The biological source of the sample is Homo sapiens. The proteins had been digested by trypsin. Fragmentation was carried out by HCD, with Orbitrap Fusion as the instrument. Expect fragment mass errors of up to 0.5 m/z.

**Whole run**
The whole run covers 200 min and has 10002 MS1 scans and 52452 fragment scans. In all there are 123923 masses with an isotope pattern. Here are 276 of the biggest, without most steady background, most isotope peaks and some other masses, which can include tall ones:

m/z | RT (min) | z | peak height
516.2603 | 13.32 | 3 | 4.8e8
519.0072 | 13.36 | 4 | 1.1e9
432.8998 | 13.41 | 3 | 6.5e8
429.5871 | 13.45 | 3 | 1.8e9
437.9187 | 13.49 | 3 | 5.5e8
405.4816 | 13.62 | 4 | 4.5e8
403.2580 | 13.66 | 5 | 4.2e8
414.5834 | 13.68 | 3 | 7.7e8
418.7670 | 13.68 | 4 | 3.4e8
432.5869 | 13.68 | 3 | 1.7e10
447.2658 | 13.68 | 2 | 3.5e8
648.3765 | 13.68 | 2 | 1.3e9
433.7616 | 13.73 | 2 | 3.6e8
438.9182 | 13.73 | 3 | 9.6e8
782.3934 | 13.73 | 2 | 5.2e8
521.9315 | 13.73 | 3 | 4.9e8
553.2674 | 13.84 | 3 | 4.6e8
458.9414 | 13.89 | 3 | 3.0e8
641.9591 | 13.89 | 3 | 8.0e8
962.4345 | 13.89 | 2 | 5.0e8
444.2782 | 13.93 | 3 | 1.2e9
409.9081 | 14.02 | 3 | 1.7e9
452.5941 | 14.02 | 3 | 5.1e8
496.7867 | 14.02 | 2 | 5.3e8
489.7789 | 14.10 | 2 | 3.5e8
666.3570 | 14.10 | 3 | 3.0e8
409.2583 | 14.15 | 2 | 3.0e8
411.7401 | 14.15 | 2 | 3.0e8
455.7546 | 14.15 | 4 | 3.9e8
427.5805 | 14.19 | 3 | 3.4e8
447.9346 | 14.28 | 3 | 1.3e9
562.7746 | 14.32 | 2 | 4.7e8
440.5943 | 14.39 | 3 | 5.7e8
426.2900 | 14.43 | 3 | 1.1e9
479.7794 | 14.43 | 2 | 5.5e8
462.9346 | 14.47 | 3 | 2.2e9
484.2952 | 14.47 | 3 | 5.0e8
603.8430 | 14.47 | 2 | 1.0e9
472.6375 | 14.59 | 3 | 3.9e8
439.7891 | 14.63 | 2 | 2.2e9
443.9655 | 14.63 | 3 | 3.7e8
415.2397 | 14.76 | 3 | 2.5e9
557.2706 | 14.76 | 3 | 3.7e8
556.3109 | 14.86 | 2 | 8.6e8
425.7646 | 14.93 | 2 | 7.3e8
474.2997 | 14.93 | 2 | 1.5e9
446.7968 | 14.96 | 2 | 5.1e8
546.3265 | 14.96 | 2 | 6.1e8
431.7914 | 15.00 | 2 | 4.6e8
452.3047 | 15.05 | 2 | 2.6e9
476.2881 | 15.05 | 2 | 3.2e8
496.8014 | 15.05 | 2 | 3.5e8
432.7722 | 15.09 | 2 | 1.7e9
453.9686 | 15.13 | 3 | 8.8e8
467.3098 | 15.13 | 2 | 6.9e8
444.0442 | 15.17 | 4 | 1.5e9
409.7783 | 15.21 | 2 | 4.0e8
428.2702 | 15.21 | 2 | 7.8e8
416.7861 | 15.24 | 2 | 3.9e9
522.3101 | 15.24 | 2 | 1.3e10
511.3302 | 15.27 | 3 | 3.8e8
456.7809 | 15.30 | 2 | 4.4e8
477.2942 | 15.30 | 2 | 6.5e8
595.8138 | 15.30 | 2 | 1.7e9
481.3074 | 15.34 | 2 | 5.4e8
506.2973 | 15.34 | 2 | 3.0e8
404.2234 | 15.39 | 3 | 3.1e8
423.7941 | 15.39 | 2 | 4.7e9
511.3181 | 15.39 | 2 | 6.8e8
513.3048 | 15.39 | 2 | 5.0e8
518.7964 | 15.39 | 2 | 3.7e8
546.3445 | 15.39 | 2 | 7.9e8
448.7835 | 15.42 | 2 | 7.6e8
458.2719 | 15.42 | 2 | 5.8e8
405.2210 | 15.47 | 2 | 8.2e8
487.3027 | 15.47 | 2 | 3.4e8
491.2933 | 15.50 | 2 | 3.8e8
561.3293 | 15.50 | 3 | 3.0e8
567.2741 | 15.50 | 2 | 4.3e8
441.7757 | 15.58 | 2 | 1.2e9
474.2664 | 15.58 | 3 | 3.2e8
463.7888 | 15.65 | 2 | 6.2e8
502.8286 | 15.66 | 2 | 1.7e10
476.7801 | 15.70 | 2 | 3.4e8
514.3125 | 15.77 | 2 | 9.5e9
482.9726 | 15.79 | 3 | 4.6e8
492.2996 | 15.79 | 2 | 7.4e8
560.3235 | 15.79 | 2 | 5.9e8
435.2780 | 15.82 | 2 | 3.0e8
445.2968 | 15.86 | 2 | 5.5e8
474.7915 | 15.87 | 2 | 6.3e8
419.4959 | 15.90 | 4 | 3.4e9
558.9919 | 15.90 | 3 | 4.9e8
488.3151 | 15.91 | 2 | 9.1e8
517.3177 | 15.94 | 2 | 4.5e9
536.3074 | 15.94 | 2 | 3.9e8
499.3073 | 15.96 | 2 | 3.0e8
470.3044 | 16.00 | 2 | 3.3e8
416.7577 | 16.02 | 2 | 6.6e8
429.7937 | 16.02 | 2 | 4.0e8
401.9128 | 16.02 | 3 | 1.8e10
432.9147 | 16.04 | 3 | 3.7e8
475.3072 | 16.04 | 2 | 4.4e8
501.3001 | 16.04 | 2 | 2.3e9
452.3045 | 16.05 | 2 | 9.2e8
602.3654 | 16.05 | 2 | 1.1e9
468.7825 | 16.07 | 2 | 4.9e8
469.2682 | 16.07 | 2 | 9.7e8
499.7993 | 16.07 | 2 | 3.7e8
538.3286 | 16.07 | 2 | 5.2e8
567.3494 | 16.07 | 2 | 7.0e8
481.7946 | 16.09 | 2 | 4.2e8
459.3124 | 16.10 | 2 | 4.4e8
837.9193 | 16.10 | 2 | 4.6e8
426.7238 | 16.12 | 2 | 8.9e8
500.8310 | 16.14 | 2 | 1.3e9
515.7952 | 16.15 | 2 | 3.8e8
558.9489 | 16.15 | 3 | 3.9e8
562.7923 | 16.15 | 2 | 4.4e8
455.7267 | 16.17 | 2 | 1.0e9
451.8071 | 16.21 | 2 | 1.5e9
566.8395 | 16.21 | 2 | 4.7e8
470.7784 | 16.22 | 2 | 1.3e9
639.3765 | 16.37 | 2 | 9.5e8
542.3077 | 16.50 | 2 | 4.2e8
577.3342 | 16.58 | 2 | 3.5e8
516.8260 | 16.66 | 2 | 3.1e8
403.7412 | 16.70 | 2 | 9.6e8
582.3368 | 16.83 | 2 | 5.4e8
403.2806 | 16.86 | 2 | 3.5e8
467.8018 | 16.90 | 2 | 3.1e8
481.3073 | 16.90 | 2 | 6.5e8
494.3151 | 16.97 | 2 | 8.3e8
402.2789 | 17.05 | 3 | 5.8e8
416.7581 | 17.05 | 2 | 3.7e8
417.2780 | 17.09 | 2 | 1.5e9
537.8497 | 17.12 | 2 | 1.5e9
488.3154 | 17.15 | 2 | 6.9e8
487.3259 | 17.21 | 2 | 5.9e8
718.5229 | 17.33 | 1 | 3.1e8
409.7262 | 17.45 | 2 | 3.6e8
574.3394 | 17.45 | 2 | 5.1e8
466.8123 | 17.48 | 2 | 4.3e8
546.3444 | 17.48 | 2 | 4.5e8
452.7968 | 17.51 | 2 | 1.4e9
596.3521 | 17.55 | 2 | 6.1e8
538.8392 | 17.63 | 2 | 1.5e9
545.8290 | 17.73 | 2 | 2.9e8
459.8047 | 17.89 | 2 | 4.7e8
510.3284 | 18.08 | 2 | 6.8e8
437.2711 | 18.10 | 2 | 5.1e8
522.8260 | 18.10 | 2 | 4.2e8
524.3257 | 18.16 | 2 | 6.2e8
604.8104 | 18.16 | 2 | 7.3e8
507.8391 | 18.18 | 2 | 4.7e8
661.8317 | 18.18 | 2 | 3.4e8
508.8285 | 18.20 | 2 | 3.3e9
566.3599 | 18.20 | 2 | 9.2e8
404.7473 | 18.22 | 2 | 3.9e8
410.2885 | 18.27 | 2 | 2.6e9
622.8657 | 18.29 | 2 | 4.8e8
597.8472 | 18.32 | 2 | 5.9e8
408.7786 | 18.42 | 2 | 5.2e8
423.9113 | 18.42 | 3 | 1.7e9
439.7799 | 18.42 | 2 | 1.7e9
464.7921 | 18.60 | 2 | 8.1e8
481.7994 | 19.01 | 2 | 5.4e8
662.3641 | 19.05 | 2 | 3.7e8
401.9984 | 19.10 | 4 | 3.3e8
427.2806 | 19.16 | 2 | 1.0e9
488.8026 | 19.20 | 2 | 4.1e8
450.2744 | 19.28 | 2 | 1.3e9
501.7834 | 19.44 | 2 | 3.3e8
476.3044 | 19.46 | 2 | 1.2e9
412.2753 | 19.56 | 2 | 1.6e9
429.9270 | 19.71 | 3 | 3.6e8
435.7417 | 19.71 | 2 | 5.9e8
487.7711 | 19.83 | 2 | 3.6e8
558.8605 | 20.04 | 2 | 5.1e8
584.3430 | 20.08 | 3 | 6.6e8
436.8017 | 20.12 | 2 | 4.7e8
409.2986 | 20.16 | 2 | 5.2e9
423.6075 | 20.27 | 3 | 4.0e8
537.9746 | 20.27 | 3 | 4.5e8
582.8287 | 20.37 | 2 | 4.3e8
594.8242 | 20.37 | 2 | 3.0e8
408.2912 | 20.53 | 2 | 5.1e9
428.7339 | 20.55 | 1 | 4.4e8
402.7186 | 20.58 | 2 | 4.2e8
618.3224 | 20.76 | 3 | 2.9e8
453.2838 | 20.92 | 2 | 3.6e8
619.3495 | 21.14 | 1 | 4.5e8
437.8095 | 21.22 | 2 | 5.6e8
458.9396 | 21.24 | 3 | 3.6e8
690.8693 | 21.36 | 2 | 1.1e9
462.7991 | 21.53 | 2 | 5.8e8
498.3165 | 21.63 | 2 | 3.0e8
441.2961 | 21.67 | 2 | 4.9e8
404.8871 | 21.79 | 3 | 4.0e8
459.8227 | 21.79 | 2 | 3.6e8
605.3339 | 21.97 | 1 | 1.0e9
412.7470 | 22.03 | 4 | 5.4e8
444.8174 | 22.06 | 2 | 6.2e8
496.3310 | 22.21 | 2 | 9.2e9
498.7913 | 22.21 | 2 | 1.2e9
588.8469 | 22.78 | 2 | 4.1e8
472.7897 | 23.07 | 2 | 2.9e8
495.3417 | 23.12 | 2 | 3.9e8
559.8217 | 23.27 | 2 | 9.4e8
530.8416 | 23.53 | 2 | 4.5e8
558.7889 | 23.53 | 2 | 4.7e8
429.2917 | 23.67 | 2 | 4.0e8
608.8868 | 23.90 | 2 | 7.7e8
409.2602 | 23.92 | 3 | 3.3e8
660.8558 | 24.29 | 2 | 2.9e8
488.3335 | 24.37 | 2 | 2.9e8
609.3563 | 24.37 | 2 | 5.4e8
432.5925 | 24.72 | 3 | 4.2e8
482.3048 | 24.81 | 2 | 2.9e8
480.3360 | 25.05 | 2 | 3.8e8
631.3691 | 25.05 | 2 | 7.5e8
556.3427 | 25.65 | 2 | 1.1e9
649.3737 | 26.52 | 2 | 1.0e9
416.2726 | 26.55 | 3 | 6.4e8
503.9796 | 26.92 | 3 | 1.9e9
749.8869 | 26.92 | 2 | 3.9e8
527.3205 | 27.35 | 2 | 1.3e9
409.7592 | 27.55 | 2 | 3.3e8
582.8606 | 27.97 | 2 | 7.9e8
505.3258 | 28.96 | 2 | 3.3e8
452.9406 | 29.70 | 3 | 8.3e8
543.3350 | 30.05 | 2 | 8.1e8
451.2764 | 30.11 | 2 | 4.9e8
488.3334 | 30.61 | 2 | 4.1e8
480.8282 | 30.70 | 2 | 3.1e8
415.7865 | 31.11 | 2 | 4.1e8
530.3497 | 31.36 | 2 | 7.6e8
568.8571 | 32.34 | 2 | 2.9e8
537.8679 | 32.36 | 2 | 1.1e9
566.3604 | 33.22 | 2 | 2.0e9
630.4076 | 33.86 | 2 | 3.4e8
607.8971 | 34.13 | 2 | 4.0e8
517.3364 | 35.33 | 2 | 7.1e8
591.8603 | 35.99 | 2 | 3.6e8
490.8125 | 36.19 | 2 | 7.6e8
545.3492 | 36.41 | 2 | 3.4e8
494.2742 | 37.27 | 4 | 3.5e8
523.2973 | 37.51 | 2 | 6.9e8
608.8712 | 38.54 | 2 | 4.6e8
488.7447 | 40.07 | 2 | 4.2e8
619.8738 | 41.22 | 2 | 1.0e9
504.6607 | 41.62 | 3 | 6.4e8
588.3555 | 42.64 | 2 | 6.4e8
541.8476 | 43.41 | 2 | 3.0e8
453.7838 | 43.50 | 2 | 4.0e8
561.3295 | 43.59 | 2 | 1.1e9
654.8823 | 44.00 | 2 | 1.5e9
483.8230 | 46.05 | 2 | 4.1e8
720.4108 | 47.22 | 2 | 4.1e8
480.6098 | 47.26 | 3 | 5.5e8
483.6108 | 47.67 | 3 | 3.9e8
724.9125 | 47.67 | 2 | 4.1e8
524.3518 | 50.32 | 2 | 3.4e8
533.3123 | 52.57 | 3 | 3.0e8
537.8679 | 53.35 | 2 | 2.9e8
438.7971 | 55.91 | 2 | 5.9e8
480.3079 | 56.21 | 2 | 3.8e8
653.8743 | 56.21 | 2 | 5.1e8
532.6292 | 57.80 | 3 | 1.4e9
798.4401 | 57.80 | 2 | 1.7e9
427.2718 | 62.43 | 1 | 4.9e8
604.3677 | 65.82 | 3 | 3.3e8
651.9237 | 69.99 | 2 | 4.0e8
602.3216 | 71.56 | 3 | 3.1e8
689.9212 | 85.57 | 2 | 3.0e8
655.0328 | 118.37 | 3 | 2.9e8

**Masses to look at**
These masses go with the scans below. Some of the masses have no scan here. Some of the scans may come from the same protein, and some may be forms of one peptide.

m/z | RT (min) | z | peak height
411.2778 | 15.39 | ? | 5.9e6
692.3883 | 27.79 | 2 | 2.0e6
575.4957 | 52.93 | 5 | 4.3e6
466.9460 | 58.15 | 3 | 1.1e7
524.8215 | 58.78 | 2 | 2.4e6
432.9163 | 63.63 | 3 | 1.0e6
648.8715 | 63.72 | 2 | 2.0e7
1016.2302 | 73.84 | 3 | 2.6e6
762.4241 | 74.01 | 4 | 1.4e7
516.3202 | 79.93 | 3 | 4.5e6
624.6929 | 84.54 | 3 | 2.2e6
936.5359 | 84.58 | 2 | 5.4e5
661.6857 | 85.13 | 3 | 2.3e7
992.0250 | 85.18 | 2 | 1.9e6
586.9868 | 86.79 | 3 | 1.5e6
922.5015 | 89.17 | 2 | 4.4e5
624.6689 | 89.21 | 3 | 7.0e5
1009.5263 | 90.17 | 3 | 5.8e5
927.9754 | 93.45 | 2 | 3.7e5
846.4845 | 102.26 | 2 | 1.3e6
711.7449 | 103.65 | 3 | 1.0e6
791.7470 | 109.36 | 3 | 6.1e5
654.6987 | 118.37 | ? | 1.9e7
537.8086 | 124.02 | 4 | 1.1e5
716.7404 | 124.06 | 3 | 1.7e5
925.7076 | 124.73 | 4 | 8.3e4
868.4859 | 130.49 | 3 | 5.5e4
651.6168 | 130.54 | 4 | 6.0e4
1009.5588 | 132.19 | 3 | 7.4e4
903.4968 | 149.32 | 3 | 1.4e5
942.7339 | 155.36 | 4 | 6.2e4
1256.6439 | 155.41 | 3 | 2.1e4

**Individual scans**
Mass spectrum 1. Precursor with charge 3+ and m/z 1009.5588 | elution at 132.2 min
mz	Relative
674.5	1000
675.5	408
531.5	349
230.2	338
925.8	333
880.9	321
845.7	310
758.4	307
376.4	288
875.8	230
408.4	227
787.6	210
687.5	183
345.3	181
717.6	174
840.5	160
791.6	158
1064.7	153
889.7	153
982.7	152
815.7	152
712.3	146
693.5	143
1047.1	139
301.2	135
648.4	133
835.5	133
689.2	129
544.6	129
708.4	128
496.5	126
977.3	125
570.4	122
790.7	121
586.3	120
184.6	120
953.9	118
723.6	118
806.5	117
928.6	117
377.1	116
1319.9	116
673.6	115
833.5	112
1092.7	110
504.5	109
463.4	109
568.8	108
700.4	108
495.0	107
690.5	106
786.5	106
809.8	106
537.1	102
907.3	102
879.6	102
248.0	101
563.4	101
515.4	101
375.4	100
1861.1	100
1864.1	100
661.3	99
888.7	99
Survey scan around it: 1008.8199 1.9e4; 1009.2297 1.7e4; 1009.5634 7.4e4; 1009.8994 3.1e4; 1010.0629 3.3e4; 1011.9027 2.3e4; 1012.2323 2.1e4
Interpretation: no confident match

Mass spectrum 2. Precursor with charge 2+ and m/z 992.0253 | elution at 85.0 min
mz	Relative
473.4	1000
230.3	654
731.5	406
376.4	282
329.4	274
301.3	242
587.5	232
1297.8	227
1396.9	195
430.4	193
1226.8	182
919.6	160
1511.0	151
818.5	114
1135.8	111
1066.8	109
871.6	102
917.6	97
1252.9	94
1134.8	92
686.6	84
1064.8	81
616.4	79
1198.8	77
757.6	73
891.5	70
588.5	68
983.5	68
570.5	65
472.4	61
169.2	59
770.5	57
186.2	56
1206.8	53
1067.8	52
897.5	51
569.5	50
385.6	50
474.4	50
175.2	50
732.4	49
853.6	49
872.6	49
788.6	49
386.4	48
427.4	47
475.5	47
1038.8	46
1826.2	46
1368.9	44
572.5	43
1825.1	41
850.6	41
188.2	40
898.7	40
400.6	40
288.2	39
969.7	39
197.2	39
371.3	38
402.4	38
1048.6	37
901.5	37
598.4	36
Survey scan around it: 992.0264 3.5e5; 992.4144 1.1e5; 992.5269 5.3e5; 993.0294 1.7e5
Interpretation: (tmt)-VTWDSTFC(cam)AVNPK(tmt)
P(correct): 0.99
Other possibilities: n/a
Protein: Coronin-1B (CORO1B, Q9BR76)
Ion assignments:
301.3 a1
329.4 b1
376.4 y1
402.4 a2
430.4 b2
473.4 y2
474.4 y2+i
569.5 y3-H2O
570.5 y3-NH3
587.5 y3
598.4 b3-H2O
616.4 b3
686.6 y4
731.5 b4
732.4 b4+i
757.6 y5
818.5 b5
901.5 b6-H2O
917.6 y6
919.6 b6
1038.8 a7
1048.6 b7-H2O
1064.8 y7
1066.8 b7
1067.8 b7+i
1198.8 a8
1226.8 b8
1252.9 y9
1297.8 b9
1368.9 a10
1396.9 b10
1511.0 b11

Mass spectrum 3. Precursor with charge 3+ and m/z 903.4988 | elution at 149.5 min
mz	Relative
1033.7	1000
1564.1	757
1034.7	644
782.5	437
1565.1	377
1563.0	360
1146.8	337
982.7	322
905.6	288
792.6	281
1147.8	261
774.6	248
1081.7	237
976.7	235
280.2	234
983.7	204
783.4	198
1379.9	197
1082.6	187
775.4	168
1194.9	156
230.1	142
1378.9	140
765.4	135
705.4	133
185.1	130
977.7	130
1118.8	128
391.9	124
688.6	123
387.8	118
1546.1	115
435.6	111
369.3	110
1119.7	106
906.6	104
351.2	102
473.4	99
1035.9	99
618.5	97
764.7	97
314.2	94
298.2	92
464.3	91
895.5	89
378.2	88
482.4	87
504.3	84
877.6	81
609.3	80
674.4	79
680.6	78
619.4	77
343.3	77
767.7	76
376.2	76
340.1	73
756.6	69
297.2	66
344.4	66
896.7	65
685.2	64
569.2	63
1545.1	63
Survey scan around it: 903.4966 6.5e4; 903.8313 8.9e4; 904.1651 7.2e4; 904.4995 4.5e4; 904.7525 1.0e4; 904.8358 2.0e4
Interpretation: (tmt)-LSSTSSLAGIPSPSLVSLPSFFER
P(correct): 0.99
Other possibilities: n/a
Protein: Protein ECT2 (ECT2, Q9H8V3)
Ion assignments:
391.9 y6²⁺
618.5 b4
705.4 b5
765.4 y6-NH3
774.6 b6-H2O
782.5 y6
783.4 y6+i
792.6 b6
877.6 a7 or y7-H2O
895.5 y7
905.6 b7
906.6 b7+i
976.7 b8
977.7 b8+i
982.7 y8
983.7 y8+i
1033.7 b9
1034.7 b9+i
1081.7 y9
1082.6 y9+i
1118.8 a10
1146.8 b10
1147.8 b10+i
1378.9 y12
1563.0 y14

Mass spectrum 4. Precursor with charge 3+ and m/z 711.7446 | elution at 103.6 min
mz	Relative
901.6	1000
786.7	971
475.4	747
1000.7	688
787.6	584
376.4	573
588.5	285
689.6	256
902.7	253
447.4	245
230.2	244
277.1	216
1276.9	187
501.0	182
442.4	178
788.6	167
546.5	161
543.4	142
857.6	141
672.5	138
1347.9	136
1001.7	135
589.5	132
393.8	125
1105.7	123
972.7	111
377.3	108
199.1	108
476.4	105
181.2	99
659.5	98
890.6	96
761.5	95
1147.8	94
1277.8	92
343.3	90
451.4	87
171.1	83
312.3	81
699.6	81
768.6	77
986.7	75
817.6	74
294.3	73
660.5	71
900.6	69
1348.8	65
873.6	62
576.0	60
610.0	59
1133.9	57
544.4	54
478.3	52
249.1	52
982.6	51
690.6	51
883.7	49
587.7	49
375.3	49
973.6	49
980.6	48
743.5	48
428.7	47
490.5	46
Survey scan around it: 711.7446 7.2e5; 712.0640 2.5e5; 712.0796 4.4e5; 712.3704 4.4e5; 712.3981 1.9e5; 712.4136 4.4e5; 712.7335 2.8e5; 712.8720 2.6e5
Interpretation: (tmt)-LVTEDNVFEAPTIVK(tmt)
P(correct): 0.99
Other possibilities: n/a
Protein: CD166 antigen (ALCAM, Q13740)
Ion assignments:
343.3 b1
376.4 y1
377.3 y1+i
393.8 y5²⁺
442.4 b2
451.4 b6²⁺
475.4 y2
476.4 y2+i
501.0 b7²⁺
543.4 b3
544.4 b3+i
588.5 y3
589.5 y3+i
672.5 b4
689.6 y4
690.6 y4+i
768.6 y5-H2O
786.7 y5
857.6 y6
873.6 a6
883.7 b6-H2O
901.6 b6
902.7 b6+i
982.6 b7-H2O
986.7 y7
1000.7 b7
1001.7 b7+i
1133.9 y8
1147.8 b8
1276.9 b9
1277.8 b9+i
1347.9 b10
1348.8 b10+i

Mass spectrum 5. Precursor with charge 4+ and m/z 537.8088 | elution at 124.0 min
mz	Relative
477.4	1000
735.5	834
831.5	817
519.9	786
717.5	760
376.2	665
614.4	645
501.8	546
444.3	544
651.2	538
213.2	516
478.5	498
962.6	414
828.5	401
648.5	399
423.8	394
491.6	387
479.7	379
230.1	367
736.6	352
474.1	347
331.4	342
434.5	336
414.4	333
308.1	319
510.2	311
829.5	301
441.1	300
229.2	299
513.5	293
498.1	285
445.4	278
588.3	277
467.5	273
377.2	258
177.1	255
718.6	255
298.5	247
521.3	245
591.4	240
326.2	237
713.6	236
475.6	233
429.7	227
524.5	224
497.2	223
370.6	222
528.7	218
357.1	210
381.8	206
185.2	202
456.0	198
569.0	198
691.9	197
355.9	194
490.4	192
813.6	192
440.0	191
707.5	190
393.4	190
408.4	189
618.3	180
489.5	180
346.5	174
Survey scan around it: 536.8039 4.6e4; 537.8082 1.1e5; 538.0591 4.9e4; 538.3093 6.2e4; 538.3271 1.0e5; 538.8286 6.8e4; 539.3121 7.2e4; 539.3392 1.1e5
Interpretation: (tmt)-TIFGSIPDIFDVHTK(tmt)
P(correct): 0.99
Other possibilities: n/a
Protein: Protein ECT2 (ECT2, Q9H8V3)
Ion assignments:
331.4 b1
376.2 y1
434.5 y9³⁺
444.3 b2
477.4 y2
591.4 b3
614.4 y3
648.5 b4
651.2 y9²⁺
707.5 y10²⁺ or a5
713.6 y4
735.5 b5
736.6 b5+i
828.5 y5

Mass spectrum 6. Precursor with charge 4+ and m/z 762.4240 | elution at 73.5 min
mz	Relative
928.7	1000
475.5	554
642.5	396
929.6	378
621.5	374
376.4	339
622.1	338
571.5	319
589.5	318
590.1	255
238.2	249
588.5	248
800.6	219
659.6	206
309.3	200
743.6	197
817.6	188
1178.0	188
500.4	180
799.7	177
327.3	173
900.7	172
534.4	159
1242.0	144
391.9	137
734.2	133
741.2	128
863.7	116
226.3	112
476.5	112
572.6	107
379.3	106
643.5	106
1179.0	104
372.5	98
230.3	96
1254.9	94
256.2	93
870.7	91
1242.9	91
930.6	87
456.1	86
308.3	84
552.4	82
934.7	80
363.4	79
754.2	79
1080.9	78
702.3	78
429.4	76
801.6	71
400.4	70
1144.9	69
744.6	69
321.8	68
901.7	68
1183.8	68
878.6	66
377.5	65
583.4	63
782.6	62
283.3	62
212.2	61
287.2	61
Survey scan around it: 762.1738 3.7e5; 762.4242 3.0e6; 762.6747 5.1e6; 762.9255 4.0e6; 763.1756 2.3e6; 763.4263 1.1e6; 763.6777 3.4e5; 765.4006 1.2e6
Interpretation: (tmt)-GAAAAATGQPGTAPAGTPGAPPLAGM(ox)AIVK(tmt)
P(correct): 0.99
Other possibilities: n/a
Protein: Transcription intermediary factor 1-beta (TRIM28, Q13263)
Ion assignments:
238.2 y2²⁺
287.2 b1
372.5 b7²⁺
376.4 y1
377.5 y1+i
429.4 b3
475.5 y2
476.5 y2+i
500.4 b4
571.5 b5
572.6 b5+i
588.5 y3
621.5 y10²⁺
642.5 b6
643.5 b6+i
659.6 y4
734.2 y13²⁺
743.6 b7
744.6 b7+i
800.6 b8
801.6 b8+i
863.7 y6
900.7 a9
928.7 b9
929.6 b9+i
934.7 y7
1144.9 y9
1183.8 b12
1242.0 y10
1242.9 y10+i
1254.9 b13

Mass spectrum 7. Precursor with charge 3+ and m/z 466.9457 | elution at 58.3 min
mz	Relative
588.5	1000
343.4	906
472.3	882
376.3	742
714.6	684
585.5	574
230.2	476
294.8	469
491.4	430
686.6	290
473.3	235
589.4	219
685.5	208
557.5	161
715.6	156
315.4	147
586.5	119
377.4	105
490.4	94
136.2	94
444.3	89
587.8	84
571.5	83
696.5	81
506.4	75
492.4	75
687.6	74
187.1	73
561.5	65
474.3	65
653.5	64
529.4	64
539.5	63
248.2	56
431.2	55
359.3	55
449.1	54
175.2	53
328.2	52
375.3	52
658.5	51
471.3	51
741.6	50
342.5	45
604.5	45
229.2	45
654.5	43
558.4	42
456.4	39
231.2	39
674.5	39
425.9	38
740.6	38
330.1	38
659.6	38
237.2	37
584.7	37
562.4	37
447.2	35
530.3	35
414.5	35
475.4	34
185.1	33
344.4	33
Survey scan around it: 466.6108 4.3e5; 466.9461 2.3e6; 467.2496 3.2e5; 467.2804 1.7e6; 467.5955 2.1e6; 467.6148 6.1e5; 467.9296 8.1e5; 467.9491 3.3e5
Interpretation: (tmt)-IELEPPDK(tmt)
P(correct): 0.99
Other possibilities: n/a
Protein: HEAT repeat-containing protein 1 (HEATR1, Q9H583)
Ion assignments:
294.8 y3²⁺
315.4 a1
343.4 b1 or y4²⁺
359.3 y1-NH3
376.3 y1
377.4 y1+i
444.3 a2
472.3 b2
491.4 y2
492.4 y2+i
557.5 a3
571.5 y3-NH3
585.5 b3
586.5 b3+i
588.5 y3
589.4 y3+i
685.5 y4
696.5 b4-H2O
714.6 b4
715.6 b4+i

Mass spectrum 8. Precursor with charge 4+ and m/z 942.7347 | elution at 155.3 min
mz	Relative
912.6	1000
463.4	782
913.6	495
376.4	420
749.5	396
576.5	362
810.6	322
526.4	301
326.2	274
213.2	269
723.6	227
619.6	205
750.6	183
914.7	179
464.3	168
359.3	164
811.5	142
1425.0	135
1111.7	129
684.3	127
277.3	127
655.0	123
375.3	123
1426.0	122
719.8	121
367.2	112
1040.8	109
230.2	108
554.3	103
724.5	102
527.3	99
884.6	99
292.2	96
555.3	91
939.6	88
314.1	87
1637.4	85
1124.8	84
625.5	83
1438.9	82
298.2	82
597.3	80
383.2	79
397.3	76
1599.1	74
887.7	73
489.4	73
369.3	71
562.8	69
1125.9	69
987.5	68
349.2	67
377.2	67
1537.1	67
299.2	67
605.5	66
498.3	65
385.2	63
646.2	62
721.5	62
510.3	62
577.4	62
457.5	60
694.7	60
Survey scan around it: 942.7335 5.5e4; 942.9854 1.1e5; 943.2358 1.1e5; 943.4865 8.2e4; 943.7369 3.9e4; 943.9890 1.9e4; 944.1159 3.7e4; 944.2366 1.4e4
Interpretation: (tmt)-EPPPVYPDLAEVVGYQWSSPSEATESFLSK(tmt)
P(correct): 0.99
Other possibilities: n/a
Protein: Acyl-coenzyme A diphosphatase NUDT19 (NUDT19, A8MXV4)
Ion assignments:
277.3 b3²⁺
359.3 b1
375.3 b5²⁺
376.4 y1
377.2 y1+i
463.4 y2
464.3 y2+i
576.5 y3
577.4 y3+i
619.6 b9²⁺
655.0 b10²⁺
721.5 a5
723.6 y4
724.5 y4+i
749.5 b5
750.6 b5+i
810.6 y5
811.5 y5+i
884.6 a6
912.6 b6
913.6 b6+i
939.6 y6
1040.8 y7
1111.7 y8
1124.8 b8
1125.9 b8+i
1425.0 y11
1426.0 y11+i
1537.1 b12
1599.1 y13

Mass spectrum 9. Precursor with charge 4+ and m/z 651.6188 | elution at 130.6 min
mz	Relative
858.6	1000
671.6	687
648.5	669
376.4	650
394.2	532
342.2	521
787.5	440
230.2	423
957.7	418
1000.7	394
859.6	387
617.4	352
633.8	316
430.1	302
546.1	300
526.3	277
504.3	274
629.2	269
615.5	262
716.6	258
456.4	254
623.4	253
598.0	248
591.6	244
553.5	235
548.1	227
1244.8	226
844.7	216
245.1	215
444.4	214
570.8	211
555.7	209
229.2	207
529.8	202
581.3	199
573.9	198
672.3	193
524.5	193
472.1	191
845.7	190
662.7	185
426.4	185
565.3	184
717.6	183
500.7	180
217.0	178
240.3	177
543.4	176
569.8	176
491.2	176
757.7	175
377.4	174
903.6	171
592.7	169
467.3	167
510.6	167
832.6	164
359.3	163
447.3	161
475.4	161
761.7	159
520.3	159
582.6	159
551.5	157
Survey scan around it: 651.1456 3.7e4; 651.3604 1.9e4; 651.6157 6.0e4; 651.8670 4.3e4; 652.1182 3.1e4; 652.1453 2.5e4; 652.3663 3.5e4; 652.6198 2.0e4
Interpretation: (tmt)-INC(cam)VAAVFSAPPFPAAIGSQK(tmt)
P(correct): 0.99
Other possibilities: n/a
Protein: PH and SEC7 domain-containing protein 3 (PSD3, Q9NYI0)
Ion assignments:
359.3 y1-NH3
376.4 y1
377.4 y1+i
430.1 b6²⁺
504.3 y2
591.6 y3
617.4 b3
648.5 y4
671.6 y11²⁺
716.6 b4
787.5 b5
832.6 y6
858.6 b6
859.6 b6+i
903.6 y7
957.7 b7
1000.7 y8
1244.8 y10

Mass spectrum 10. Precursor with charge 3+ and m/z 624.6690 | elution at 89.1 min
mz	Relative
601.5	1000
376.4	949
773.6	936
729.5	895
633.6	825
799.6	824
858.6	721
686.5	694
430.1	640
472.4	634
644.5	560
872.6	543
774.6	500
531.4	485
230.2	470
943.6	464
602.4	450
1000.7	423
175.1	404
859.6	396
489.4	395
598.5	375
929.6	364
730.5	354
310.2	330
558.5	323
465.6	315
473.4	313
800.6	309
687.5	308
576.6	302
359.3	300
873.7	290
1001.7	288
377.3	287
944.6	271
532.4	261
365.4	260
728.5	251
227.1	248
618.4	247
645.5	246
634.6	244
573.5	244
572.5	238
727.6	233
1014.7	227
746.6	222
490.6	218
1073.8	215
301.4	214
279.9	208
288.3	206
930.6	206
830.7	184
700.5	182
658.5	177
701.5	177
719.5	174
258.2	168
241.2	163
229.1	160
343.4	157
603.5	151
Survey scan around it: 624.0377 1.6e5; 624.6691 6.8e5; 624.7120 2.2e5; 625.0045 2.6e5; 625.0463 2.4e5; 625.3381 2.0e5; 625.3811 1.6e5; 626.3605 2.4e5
Interpretation: (tmt)-EIEQEAAVELS(fo)QLR
P(correct): 0.90
Other possibilities: n/a
Protein: Cytochrome b-c1 complex subunit Rieske, mitochondrial (UQCRFS1, P47985)
Ion assignments:
175.1 y1
288.3 y2
359.3 b1
472.4 y8²⁺ or b2
531.4 y4
572.5 y10²⁺
573.5 a3
601.5 b3
602.4 b3+i
644.5 y5
645.5 y5+i
729.5 b4
730.5 b4+i
773.6 y6
774.6 y6+i
858.6 b5
859.6 b5+i
872.6 y7
873.7 y7+i
929.6 b6
930.6 b6+i
943.6 y8
944.6 y8+i
1000.7 b7
1001.7 b7+i
1014.7 y9

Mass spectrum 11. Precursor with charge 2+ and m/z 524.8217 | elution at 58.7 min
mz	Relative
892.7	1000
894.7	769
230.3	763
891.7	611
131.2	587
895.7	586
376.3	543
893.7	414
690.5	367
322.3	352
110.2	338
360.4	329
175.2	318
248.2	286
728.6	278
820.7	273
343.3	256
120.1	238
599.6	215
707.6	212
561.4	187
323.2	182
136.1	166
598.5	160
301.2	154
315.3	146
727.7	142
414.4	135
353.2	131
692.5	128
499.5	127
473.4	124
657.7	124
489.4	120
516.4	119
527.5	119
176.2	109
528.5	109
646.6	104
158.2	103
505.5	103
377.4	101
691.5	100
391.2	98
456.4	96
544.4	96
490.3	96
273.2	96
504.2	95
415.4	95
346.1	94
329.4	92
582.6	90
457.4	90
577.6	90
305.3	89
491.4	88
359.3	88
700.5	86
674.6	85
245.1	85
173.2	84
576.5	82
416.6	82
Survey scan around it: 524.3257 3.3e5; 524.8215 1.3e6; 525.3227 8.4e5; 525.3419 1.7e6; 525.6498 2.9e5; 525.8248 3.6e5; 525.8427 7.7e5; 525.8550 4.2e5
Interpretation: (tmt)-AILAEFR
P(correct): 0.90
Other possibilities: n/a
Protein: Origin recognition complex subunit 1 (ORC1, Q13415)
Ion assignments:
120.1 imm(F)
158.2 y1-NH3
175.2 y1
273.2 a1
301.2 b1
322.3 y2
414.4 b2
499.5 a3
527.5 b3
598.5 b4
727.7 b5

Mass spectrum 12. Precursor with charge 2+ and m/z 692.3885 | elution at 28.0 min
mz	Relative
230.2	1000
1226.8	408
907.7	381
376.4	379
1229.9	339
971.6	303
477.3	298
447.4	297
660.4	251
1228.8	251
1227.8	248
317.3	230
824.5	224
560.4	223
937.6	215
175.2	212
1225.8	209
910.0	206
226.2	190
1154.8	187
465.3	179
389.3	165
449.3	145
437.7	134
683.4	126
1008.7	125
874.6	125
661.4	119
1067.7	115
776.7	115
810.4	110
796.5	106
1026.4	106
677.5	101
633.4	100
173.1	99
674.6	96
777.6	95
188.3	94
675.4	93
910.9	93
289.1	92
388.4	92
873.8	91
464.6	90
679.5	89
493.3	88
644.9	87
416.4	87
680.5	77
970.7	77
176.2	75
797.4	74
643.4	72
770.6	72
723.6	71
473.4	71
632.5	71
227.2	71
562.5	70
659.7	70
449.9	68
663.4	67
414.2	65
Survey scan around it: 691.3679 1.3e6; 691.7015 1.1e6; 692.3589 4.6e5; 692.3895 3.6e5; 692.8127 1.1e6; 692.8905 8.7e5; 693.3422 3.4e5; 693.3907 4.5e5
Interpretation: (tmt)-SC(cam)PSYIAK(tmt)
P(correct): 0.99
Other possibilities: n/a
Protein: HEAT repeat-containing protein 1 (HEATR1, Q9H583)
Ion assignments:
317.3 b1
376.4 y1
447.4 y2
449.3 a2
477.3 b2
560.4 y3
643.4 b4-H2O
683.4 precursor-H2O²⁺
723.6 y4
810.4 y5
824.5 b5
907.7 y6
937.6 b6
1008.7 b7
1067.7 y7

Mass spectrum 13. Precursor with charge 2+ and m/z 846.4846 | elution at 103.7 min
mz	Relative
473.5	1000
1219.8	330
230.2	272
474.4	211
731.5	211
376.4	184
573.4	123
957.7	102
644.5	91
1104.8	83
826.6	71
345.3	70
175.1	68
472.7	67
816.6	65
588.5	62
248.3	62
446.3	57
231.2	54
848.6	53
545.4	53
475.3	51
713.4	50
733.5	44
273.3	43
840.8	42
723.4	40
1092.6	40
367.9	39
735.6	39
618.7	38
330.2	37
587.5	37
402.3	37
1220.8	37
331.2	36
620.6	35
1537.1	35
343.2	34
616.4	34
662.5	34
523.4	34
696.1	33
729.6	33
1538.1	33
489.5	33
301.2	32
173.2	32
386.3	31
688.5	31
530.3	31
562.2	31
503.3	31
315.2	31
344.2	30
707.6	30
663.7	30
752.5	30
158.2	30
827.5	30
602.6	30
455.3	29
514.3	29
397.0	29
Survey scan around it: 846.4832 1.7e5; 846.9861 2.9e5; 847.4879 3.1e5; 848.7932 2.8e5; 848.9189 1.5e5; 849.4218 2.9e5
Interpretation: (tmt)-DEVASLLFDPK(tmt)
P(correct): 0.99
Other possibilities: n/a
Protein: HEAT repeat-containing protein 1 (HEATR1, Q9H583)
Ion assignments:
345.3 b1
376.4 y1
446.3 a2
473.5 y2
474.4 b2
475.3 b2+i
545.4 a3
573.4 b3
588.5 y3
616.4 a4
644.5 b4
713.4 b5-H2O
731.5 b5
735.6 y4
816.6 a6
826.6 b6-H2O
827.5 b6-H2O+i
848.6 y5
957.7 b7
1104.8 b8
1219.8 b9
1220.8 b9+i

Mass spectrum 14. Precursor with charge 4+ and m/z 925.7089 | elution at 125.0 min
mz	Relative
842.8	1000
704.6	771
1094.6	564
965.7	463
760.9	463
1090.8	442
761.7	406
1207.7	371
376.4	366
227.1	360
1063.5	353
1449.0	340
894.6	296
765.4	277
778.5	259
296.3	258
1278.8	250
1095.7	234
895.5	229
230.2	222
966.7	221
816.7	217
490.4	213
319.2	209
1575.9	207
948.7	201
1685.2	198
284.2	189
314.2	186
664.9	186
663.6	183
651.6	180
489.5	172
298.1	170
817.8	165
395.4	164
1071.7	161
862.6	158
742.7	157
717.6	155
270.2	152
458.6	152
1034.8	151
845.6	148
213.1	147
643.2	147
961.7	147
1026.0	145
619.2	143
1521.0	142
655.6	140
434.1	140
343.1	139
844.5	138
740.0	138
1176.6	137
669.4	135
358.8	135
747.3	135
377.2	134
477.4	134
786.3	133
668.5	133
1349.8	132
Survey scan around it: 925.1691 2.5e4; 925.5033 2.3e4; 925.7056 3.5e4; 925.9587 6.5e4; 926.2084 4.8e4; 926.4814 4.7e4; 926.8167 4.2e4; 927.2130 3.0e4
Interpretation: (tmt)-K(tmt)SDLFQDDLYPDTAGPEAALEAEEW(diox)VSGR
P(correct): 0.85
Other possibilities: n/a
Protein: Coronin-1B (CORO1B, Q9BR76)
Ion assignments:
319.2 y3
395.4 b3²⁺
704.6 b8²⁺
740.0 y13²⁺
760.9 b9²⁺
765.4 y6
842.8 b10²⁺
894.6 y7
948.7 b12²⁺
965.7 y8
966.7 y8+i
1034.8 b14²⁺
1063.5 b15²⁺
1090.8 y20²⁺
1094.6 y9
1095.7 y9+i
1207.7 y10
1278.8 y11
1349.8 y12
1521.0 b9
1575.9 y14

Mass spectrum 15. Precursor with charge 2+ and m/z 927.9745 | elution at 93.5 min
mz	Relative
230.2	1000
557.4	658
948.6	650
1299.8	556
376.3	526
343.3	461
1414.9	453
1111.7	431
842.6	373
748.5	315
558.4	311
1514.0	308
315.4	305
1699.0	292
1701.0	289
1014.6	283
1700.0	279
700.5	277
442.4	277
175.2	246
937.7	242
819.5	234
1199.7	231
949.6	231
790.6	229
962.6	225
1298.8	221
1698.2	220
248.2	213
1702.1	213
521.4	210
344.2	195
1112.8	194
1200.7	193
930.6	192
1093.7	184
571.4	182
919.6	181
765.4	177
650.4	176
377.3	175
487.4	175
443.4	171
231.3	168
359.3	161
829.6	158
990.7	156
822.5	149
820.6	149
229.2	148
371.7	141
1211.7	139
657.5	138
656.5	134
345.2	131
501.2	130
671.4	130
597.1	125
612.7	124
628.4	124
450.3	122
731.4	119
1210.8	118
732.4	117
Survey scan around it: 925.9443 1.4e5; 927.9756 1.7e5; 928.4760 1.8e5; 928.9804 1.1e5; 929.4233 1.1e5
Interpretation: (tmt)-LVDVGEFSEEAQFR
P(correct): 0.99
Other possibilities: n/a
Protein: DNA polymerase epsilon catalytic subunit A (POLE, Q07864)
Ion assignments:
175.2 y1
315.4 a1
343.3 b1
442.4 b2
450.3 y3
521.4 y4
557.4 b3
558.4 b3+i
628.4 a4
650.4 y5
656.5 b4
842.6 b6
1199.7 y10
1200.7 y10+i
1298.8 y11

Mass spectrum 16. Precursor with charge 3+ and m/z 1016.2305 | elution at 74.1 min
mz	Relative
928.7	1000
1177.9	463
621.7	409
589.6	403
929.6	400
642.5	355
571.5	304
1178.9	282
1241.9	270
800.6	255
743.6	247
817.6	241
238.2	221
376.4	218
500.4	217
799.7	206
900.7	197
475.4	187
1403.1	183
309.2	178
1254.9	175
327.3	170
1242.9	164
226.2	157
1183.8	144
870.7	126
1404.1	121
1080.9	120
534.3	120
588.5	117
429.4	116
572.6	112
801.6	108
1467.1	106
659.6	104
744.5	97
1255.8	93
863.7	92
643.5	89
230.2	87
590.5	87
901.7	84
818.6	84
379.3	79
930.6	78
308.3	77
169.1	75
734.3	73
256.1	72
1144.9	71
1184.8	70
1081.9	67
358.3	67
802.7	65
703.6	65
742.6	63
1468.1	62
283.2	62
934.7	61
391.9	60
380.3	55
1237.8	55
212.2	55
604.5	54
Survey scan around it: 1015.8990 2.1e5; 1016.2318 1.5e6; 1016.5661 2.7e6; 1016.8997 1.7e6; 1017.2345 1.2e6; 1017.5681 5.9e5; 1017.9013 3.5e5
Same neutral mass as scan 6, at another charge. Recurring here: that scan's y3, y4, y6, y7, y9, y10, y10²⁺ and y13²⁺.
Interpretation: (tmt)-GAAAAATGQPGTAPAGTPGAPPLAGM(ox)AIVK(tmt)
P(correct): 0.99
Other possibilities: n/a
Protein: Transcription intermediary factor 1-beta (TRIM28, Q13263)
Ion assignments:
238.2 y2²⁺
358.3 b2
376.4 y1
429.4 b3
475.4 y2
500.4 b4
571.5 b5
572.6 b5+i
588.5 y3
621.7 y10²⁺
642.5 b6
643.5 b6+i
659.6 y4
734.3 y13²⁺
743.6 b7
744.5 b7+i
800.6 b8
801.6 b8+i
863.7 y6
900.7 a9
928.7 b9
929.6 b9+i
934.7 y7
1144.9 y9
1183.8 b12
1184.8 b12+i
1237.8 b13-NH3
1241.9 y10
1242.9 y10+i
1254.9 b13
1255.8 b13+i
1467.1 y13
1468.1 y13+i

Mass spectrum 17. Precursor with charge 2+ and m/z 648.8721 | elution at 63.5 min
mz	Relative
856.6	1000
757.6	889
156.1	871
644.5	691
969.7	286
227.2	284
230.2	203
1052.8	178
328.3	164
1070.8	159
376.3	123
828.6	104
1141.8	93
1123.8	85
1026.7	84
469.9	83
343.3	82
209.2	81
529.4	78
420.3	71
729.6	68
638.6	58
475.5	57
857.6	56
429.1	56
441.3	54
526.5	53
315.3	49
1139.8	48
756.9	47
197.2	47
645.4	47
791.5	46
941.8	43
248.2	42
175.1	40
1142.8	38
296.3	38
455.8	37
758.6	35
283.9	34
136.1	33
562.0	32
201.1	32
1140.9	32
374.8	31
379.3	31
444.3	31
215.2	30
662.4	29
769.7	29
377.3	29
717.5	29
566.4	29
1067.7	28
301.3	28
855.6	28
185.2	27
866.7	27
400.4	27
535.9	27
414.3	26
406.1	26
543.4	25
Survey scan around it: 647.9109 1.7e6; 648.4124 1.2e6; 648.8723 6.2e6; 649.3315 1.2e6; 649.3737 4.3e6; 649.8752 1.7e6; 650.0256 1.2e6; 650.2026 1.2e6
Interpretation: (tmt)-LTISSPLEAH
P(correct): 0.99
Other possibilities: n/a
Protein: Splicing factor 3B subunit 3 (SF3B3, Q15393)
Ion assignments:
156.1 y1
209.2 y2-H2O
227.2 y2
283.9 y5²⁺
315.3 a1
343.3 b1
444.3 b2
529.4 a3
566.4 y5
644.5 b4
645.4 b4+i
828.6 b6
941.8 b7
1052.8 b8-H2O
1070.8 b8
1123.8 b9-H2O
1141.8 b9
1142.8 b9+i

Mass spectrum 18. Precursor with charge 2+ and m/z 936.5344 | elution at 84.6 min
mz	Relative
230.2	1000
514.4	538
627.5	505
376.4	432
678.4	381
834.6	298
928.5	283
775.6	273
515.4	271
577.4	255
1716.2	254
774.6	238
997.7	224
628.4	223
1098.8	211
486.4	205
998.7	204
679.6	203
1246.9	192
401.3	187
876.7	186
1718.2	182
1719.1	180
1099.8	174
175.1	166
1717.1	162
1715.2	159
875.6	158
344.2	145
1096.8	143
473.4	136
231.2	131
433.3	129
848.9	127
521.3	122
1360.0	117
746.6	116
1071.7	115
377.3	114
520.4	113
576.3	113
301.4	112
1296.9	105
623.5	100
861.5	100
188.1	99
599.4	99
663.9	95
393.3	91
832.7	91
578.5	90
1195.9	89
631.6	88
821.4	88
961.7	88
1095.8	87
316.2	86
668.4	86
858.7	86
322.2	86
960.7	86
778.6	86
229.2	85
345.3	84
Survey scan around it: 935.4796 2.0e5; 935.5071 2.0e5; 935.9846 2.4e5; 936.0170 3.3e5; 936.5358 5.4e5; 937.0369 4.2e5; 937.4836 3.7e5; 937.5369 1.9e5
Interpretation: (tmt)-NGLLFTYGVTGSGK(tmt)
P(correct): 0.99
Other possibilities: n/a
Protein: Kinesin-like protein KIF23 (KIF23, Q02241)
Ion assignments:
316.2 a1
344.2 b1
376.4 y1
377.3 y1+i
401.3 b2
433.3 y2
486.4 a3
514.4 b3
520.4 y3
577.4 y4
578.5 y4+i
599.4 a4
623.5 y10²⁺
627.5 b4
628.4 b4+i
678.4 y5
679.6 y5+i
746.6 a5
774.6 b5
834.6 y7
858.7 b6-NH3
875.6 b6
997.7 y8
1095.8 b8
1098.8 y9
1099.8 y9+i

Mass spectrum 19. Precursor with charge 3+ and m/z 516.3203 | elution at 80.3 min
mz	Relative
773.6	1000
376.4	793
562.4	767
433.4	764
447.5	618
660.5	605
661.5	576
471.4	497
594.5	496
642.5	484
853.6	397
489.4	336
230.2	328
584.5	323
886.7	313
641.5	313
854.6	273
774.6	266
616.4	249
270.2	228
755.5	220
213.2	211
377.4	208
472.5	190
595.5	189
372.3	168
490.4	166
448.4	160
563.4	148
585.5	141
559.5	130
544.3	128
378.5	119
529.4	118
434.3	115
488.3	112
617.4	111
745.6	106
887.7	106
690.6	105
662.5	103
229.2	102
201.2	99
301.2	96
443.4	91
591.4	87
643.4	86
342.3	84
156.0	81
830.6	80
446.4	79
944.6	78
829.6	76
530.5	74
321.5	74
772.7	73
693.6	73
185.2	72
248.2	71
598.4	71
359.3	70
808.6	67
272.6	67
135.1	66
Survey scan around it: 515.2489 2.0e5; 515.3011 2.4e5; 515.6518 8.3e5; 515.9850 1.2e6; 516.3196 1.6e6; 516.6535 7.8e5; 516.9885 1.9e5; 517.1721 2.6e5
Interpretation: (tmt)-ESLTLIVEGK(tmt)
P(correct): 0.99
Other possibilities: n/a
Protein: CD166 antigen (ALCAM, Q13740)
Ion assignments:
359.3 b1
376.4 y1
377.4 y1+i
433.4 y2
434.3 y2+i
446.4 b2
559.5 b3
562.4 y3
563.4 y3+i
642.5 b4-H2O
643.4 b4-H2O+i
660.5 b4
661.5 y4
662.5 y4+i
755.5 b5-H2O
773.6 b5
886.7 b6

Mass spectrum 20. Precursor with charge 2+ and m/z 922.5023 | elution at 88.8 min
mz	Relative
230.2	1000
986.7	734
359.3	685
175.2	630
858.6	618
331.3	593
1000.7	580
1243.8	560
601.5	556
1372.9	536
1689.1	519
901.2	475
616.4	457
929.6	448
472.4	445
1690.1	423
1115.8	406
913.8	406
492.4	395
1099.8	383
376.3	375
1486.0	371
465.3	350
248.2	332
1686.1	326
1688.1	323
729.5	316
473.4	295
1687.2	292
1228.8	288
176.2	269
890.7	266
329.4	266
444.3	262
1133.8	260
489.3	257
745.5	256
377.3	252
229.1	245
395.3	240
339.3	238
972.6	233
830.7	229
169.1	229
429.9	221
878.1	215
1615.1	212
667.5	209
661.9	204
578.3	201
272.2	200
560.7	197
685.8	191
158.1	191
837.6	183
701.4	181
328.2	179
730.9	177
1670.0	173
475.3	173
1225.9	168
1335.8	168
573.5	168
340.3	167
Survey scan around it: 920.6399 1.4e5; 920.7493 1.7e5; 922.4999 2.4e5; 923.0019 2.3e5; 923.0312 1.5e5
Compared with scan 10, the neutral mass is about 28.00 Da lighter. Shared peaks include scan 10's b1, b3, b4, b5, b6, b7 and y1. Moved by the same mass: that scan's y5 to 616.4, y6 to 745.5, y9 to 986.7.
Interpretation: (tmt)-EIEQEAAVELSQLR
P(correct): 0.99
Other possibilities: n/a
Protein: Cytochrome b-c1 complex subunit Rieske, mitochondrial (UQCRFS1, P47985)
Ion assignments:
175.2 y1
331.3 a1
359.3 b1
444.3 a2
472.4 b2
573.5 a3
601.5 b3
616.4 y5
729.5 b4
745.5 y6
830.7 a5
858.6 b5
913.8 precursor-H2O²⁺
929.6 b6
986.7 y9
1000.7 b7
1099.8 b8
1115.8 y10
1225.9 y11-H2O
1228.8 b9
1243.8 y11
1372.9 y12
1486.0 y13
1670.0 b13

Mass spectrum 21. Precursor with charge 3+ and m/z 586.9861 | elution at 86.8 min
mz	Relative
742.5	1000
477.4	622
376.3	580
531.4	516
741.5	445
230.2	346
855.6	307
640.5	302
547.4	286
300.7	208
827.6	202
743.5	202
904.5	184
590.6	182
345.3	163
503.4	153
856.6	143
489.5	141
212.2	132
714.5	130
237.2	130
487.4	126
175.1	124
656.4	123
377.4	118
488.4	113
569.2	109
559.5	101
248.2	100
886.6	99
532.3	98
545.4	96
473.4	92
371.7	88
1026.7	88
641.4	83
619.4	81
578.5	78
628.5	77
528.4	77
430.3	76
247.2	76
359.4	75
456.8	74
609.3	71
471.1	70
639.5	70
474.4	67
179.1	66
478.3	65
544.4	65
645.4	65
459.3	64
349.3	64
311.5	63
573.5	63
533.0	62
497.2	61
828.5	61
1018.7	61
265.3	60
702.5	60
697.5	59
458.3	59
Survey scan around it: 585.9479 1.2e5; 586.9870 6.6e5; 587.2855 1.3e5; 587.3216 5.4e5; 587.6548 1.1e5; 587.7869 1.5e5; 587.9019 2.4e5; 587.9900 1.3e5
Interpretation: (tmt)-DWPNIYTYTK(tmt)
P(correct): 0.99
Other possibilities: n/a
Protein: Fatty acyl-CoA reductase 2 (FAR2, Q96K12)
Ion assignments:
345.3 b1
359.4 y1-NH3
376.3 y1
377.4 y1+i
477.4 y2
478.3 y2+i
503.4 a2
531.4 b2
532.3 b2+i
628.5 b3
640.5 y3
641.4 y3+i
741.5 y4
742.5 b4
743.5 b4+i
855.6 b5
856.6 b5+i
904.5 y5
1018.7 b6

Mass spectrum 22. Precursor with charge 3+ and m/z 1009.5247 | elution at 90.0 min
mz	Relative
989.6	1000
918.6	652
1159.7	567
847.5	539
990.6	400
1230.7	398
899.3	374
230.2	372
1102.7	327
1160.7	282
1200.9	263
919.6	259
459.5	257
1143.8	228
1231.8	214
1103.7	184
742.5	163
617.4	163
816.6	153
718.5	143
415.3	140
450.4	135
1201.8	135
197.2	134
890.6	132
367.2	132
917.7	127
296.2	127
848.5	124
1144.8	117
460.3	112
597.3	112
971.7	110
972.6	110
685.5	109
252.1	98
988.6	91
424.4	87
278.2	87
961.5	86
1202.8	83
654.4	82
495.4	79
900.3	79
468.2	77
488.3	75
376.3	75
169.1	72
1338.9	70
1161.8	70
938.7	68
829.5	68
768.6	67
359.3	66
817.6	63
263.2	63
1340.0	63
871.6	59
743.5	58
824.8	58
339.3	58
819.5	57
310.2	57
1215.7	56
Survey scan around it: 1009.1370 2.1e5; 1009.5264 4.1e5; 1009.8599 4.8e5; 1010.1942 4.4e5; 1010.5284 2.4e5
Interpretation: (tmt)-EEETEAAIGAPPTATEGPETK(tmt)PVLM
P(correct): 0.99
Other possibilities: n/a
Protein: Transcription intermediary factor 1-beta (TRIM28, Q13263)
Ion assignments:
263.2 y2
359.3 b1
424.4 b5²⁺
459.5 y4
488.3 b2
495.4 b7²⁺
617.4 b3
718.5 b4
742.5 y12-H2O²⁺
816.6 y5
817.6 y5+i
819.5 a5
829.5 b5-H2O
847.5 b5
848.5 b5+i
899.3 y15²⁺
917.7 y6
918.6 b6
919.6 b6+i
971.7 b7-H2O
989.6 b7
990.6 b7+i
1102.7 b8
1103.7 b8+i
1143.8 y8
1144.8 y8+i
1159.7 b9
1160.7 b9+i
1200.9 y9
1201.8 y9+i
1230.7 b10
1231.8 b10+i

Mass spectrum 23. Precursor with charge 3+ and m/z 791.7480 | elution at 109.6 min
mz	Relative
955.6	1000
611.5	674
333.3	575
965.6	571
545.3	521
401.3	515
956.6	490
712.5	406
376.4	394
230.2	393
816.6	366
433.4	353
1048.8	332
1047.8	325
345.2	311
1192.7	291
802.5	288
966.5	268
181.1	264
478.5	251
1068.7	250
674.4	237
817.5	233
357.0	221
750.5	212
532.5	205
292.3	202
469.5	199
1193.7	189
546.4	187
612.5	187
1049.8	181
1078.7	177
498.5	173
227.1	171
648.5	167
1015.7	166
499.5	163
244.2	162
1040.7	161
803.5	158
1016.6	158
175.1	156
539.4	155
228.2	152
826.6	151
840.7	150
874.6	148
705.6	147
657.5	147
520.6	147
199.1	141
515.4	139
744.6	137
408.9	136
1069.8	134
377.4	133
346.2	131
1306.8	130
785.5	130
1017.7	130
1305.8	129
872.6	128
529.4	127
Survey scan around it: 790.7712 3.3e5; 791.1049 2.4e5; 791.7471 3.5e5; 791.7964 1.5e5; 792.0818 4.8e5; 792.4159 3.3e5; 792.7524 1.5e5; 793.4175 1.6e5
Interpretation: (tmt)-GNPLTQDILNLYQEPDGTR
P(correct): 0.99
Other possibilities: n/a
Protein: CCR4-NOT transcription complex subunit 6 (CNOT6, Q9ULM6)
Ion assignments:
175.1 y1
333.3 y3
401.3 b2
478.5 b7²⁺
498.5 b3
545.3 y5
546.4 y5+i
611.5 b4
612.5 b4+i
648.5 b10²⁺
674.4 y6
712.5 b5
785.5 y7-NH3
802.5 y7
803.5 y7+i
840.7 b6
955.6 b7
956.6 b7+i
965.6 y8
966.5 y8+i
1040.7 a8 or b17-H2O²⁺
1068.7 b8
1069.8 b8+i
1078.7 y9
1192.7 y10
1193.7 y10+i
1305.8 y11
1306.8 y11+i

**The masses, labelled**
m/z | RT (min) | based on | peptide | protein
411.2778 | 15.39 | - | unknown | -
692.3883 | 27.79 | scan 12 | (tmt)-SC(cam)PSYIAK(tmt) | HEATR1
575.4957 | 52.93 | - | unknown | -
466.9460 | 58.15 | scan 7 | (tmt)-IELEPPDK(tmt) | HEATR1
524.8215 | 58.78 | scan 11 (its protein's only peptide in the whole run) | (tmt)-AILAEFR | ORC1 (rests on one peptide)
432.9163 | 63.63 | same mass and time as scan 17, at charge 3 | (tmt)-LTISSPLEAH | SF3B3
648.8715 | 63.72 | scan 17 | (tmt)-LTISSPLEAH | SF3B3
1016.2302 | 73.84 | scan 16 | (tmt)-GAAAAATGQPGTAPAGTPGAPPLAGM(ox)AIVK(tmt) | TRIM28
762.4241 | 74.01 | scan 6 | (tmt)-GAAAAATGQPGTAPAGTPGAPPLAGM(ox)AIVK(tmt) | TRIM28
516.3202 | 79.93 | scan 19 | (tmt)-ESLTLIVEGK(tmt) | ALCAM
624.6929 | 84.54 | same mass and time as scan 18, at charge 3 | (tmt)-NGLLFTYGVTGSGK(tmt) | KIF23
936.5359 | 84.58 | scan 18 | (tmt)-NGLLFTYGVTGSGK(tmt) | KIF23
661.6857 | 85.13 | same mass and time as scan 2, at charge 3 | (tmt)-VTWDSTFC(cam)AVNPK(tmt) | CORO1B
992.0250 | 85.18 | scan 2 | (tmt)-VTWDSTFC(cam)AVNPK(tmt) | CORO1B
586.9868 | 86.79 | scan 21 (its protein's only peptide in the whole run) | (tmt)-DWPNIYTYTK(tmt) | FAR2 (rests on one peptide)
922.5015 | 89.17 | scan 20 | (tmt)-EIEQEAAVELSQLR | UQCRFS1
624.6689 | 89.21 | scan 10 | (tmt)-EIEQEAAVELS(fo)QLR | UQCRFS1
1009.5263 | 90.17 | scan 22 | (tmt)-EEETEAAIGAPPTATEGPETK(tmt)PVLM | TRIM28
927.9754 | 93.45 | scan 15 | (tmt)-LVDVGEFSEEAQFR | POLE
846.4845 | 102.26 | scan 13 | (tmt)-DEVASLLFDPK(tmt) | HEATR1
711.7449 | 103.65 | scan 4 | (tmt)-LVTEDNVFEAPTIVK(tmt) | ALCAM
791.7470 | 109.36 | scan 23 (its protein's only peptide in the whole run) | (tmt)-GNPLTQDILNLYQEPDGTR | CNOT6 (rests on one peptide)
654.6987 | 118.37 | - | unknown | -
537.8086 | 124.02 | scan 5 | (tmt)-TIFGSIPDIFDVHTK(tmt) | ECT2
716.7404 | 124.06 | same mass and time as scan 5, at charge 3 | (tmt)-TIFGSIPDIFDVHTK(tmt) | ECT2
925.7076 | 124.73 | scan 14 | (tmt)-K(tmt)SDLFQDDLYPDTAGPEAALEAEEW(diox)VSGR | CORO1B
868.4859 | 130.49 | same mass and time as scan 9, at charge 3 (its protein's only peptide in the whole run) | (tmt)-INC(cam)VAAVFSAPPFPAAIGSQK(tmt) | PSD3 (rests on one peptide)
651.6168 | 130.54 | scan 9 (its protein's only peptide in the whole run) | (tmt)-INC(cam)VAAVFSAPPFPAAIGSQK(tmt) | PSD3 (rests on one peptide)
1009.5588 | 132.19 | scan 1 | unknown | -
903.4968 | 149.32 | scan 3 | (tmt)-LSSTSSLAGIPSPSLVSLPSFFER | ECT2
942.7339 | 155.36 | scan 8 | (tmt)-EPPPVYPDLAEVVGYQWSSPSEATESFLSK(tmt) | NUDT19
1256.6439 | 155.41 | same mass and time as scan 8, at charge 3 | (tmt)-EPPPVYPDLAEVVGYQWSSPSEATESFLSK(tmt) | NUDT19

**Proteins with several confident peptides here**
- Scans 2 and 14: 2 peptides of Coronin-1B (CORO1B, Q9BR76). These scans cover residues 34-46 and 355-383 of its 489 residues.
- Scans 3 and 5: 2 peptides of Protein ECT2 (ECT2, Q9H8V3). These scans cover residues 500-514 and 878-901 of its 914 residues.
- Scans 4 and 19: 2 peptides of CD166 antigen (ALCAM, Q13740). These scans cover residues 115-129 and 406-415 of its 583 residues.
- Scans 6, 16 and 22: 2 peptides of Transcription intermediary factor 1-beta (TRIM28, Q13263). These scans cover residues 525-579 of its 835 residues.
- Scans 7, 12 and 13: 3 peptides of HEAT repeat-containing protein 1 (HEATR1, Q9H583). These scans cover residues 24-34, 1009-1016 and 1163-1170 of its 2144 residues.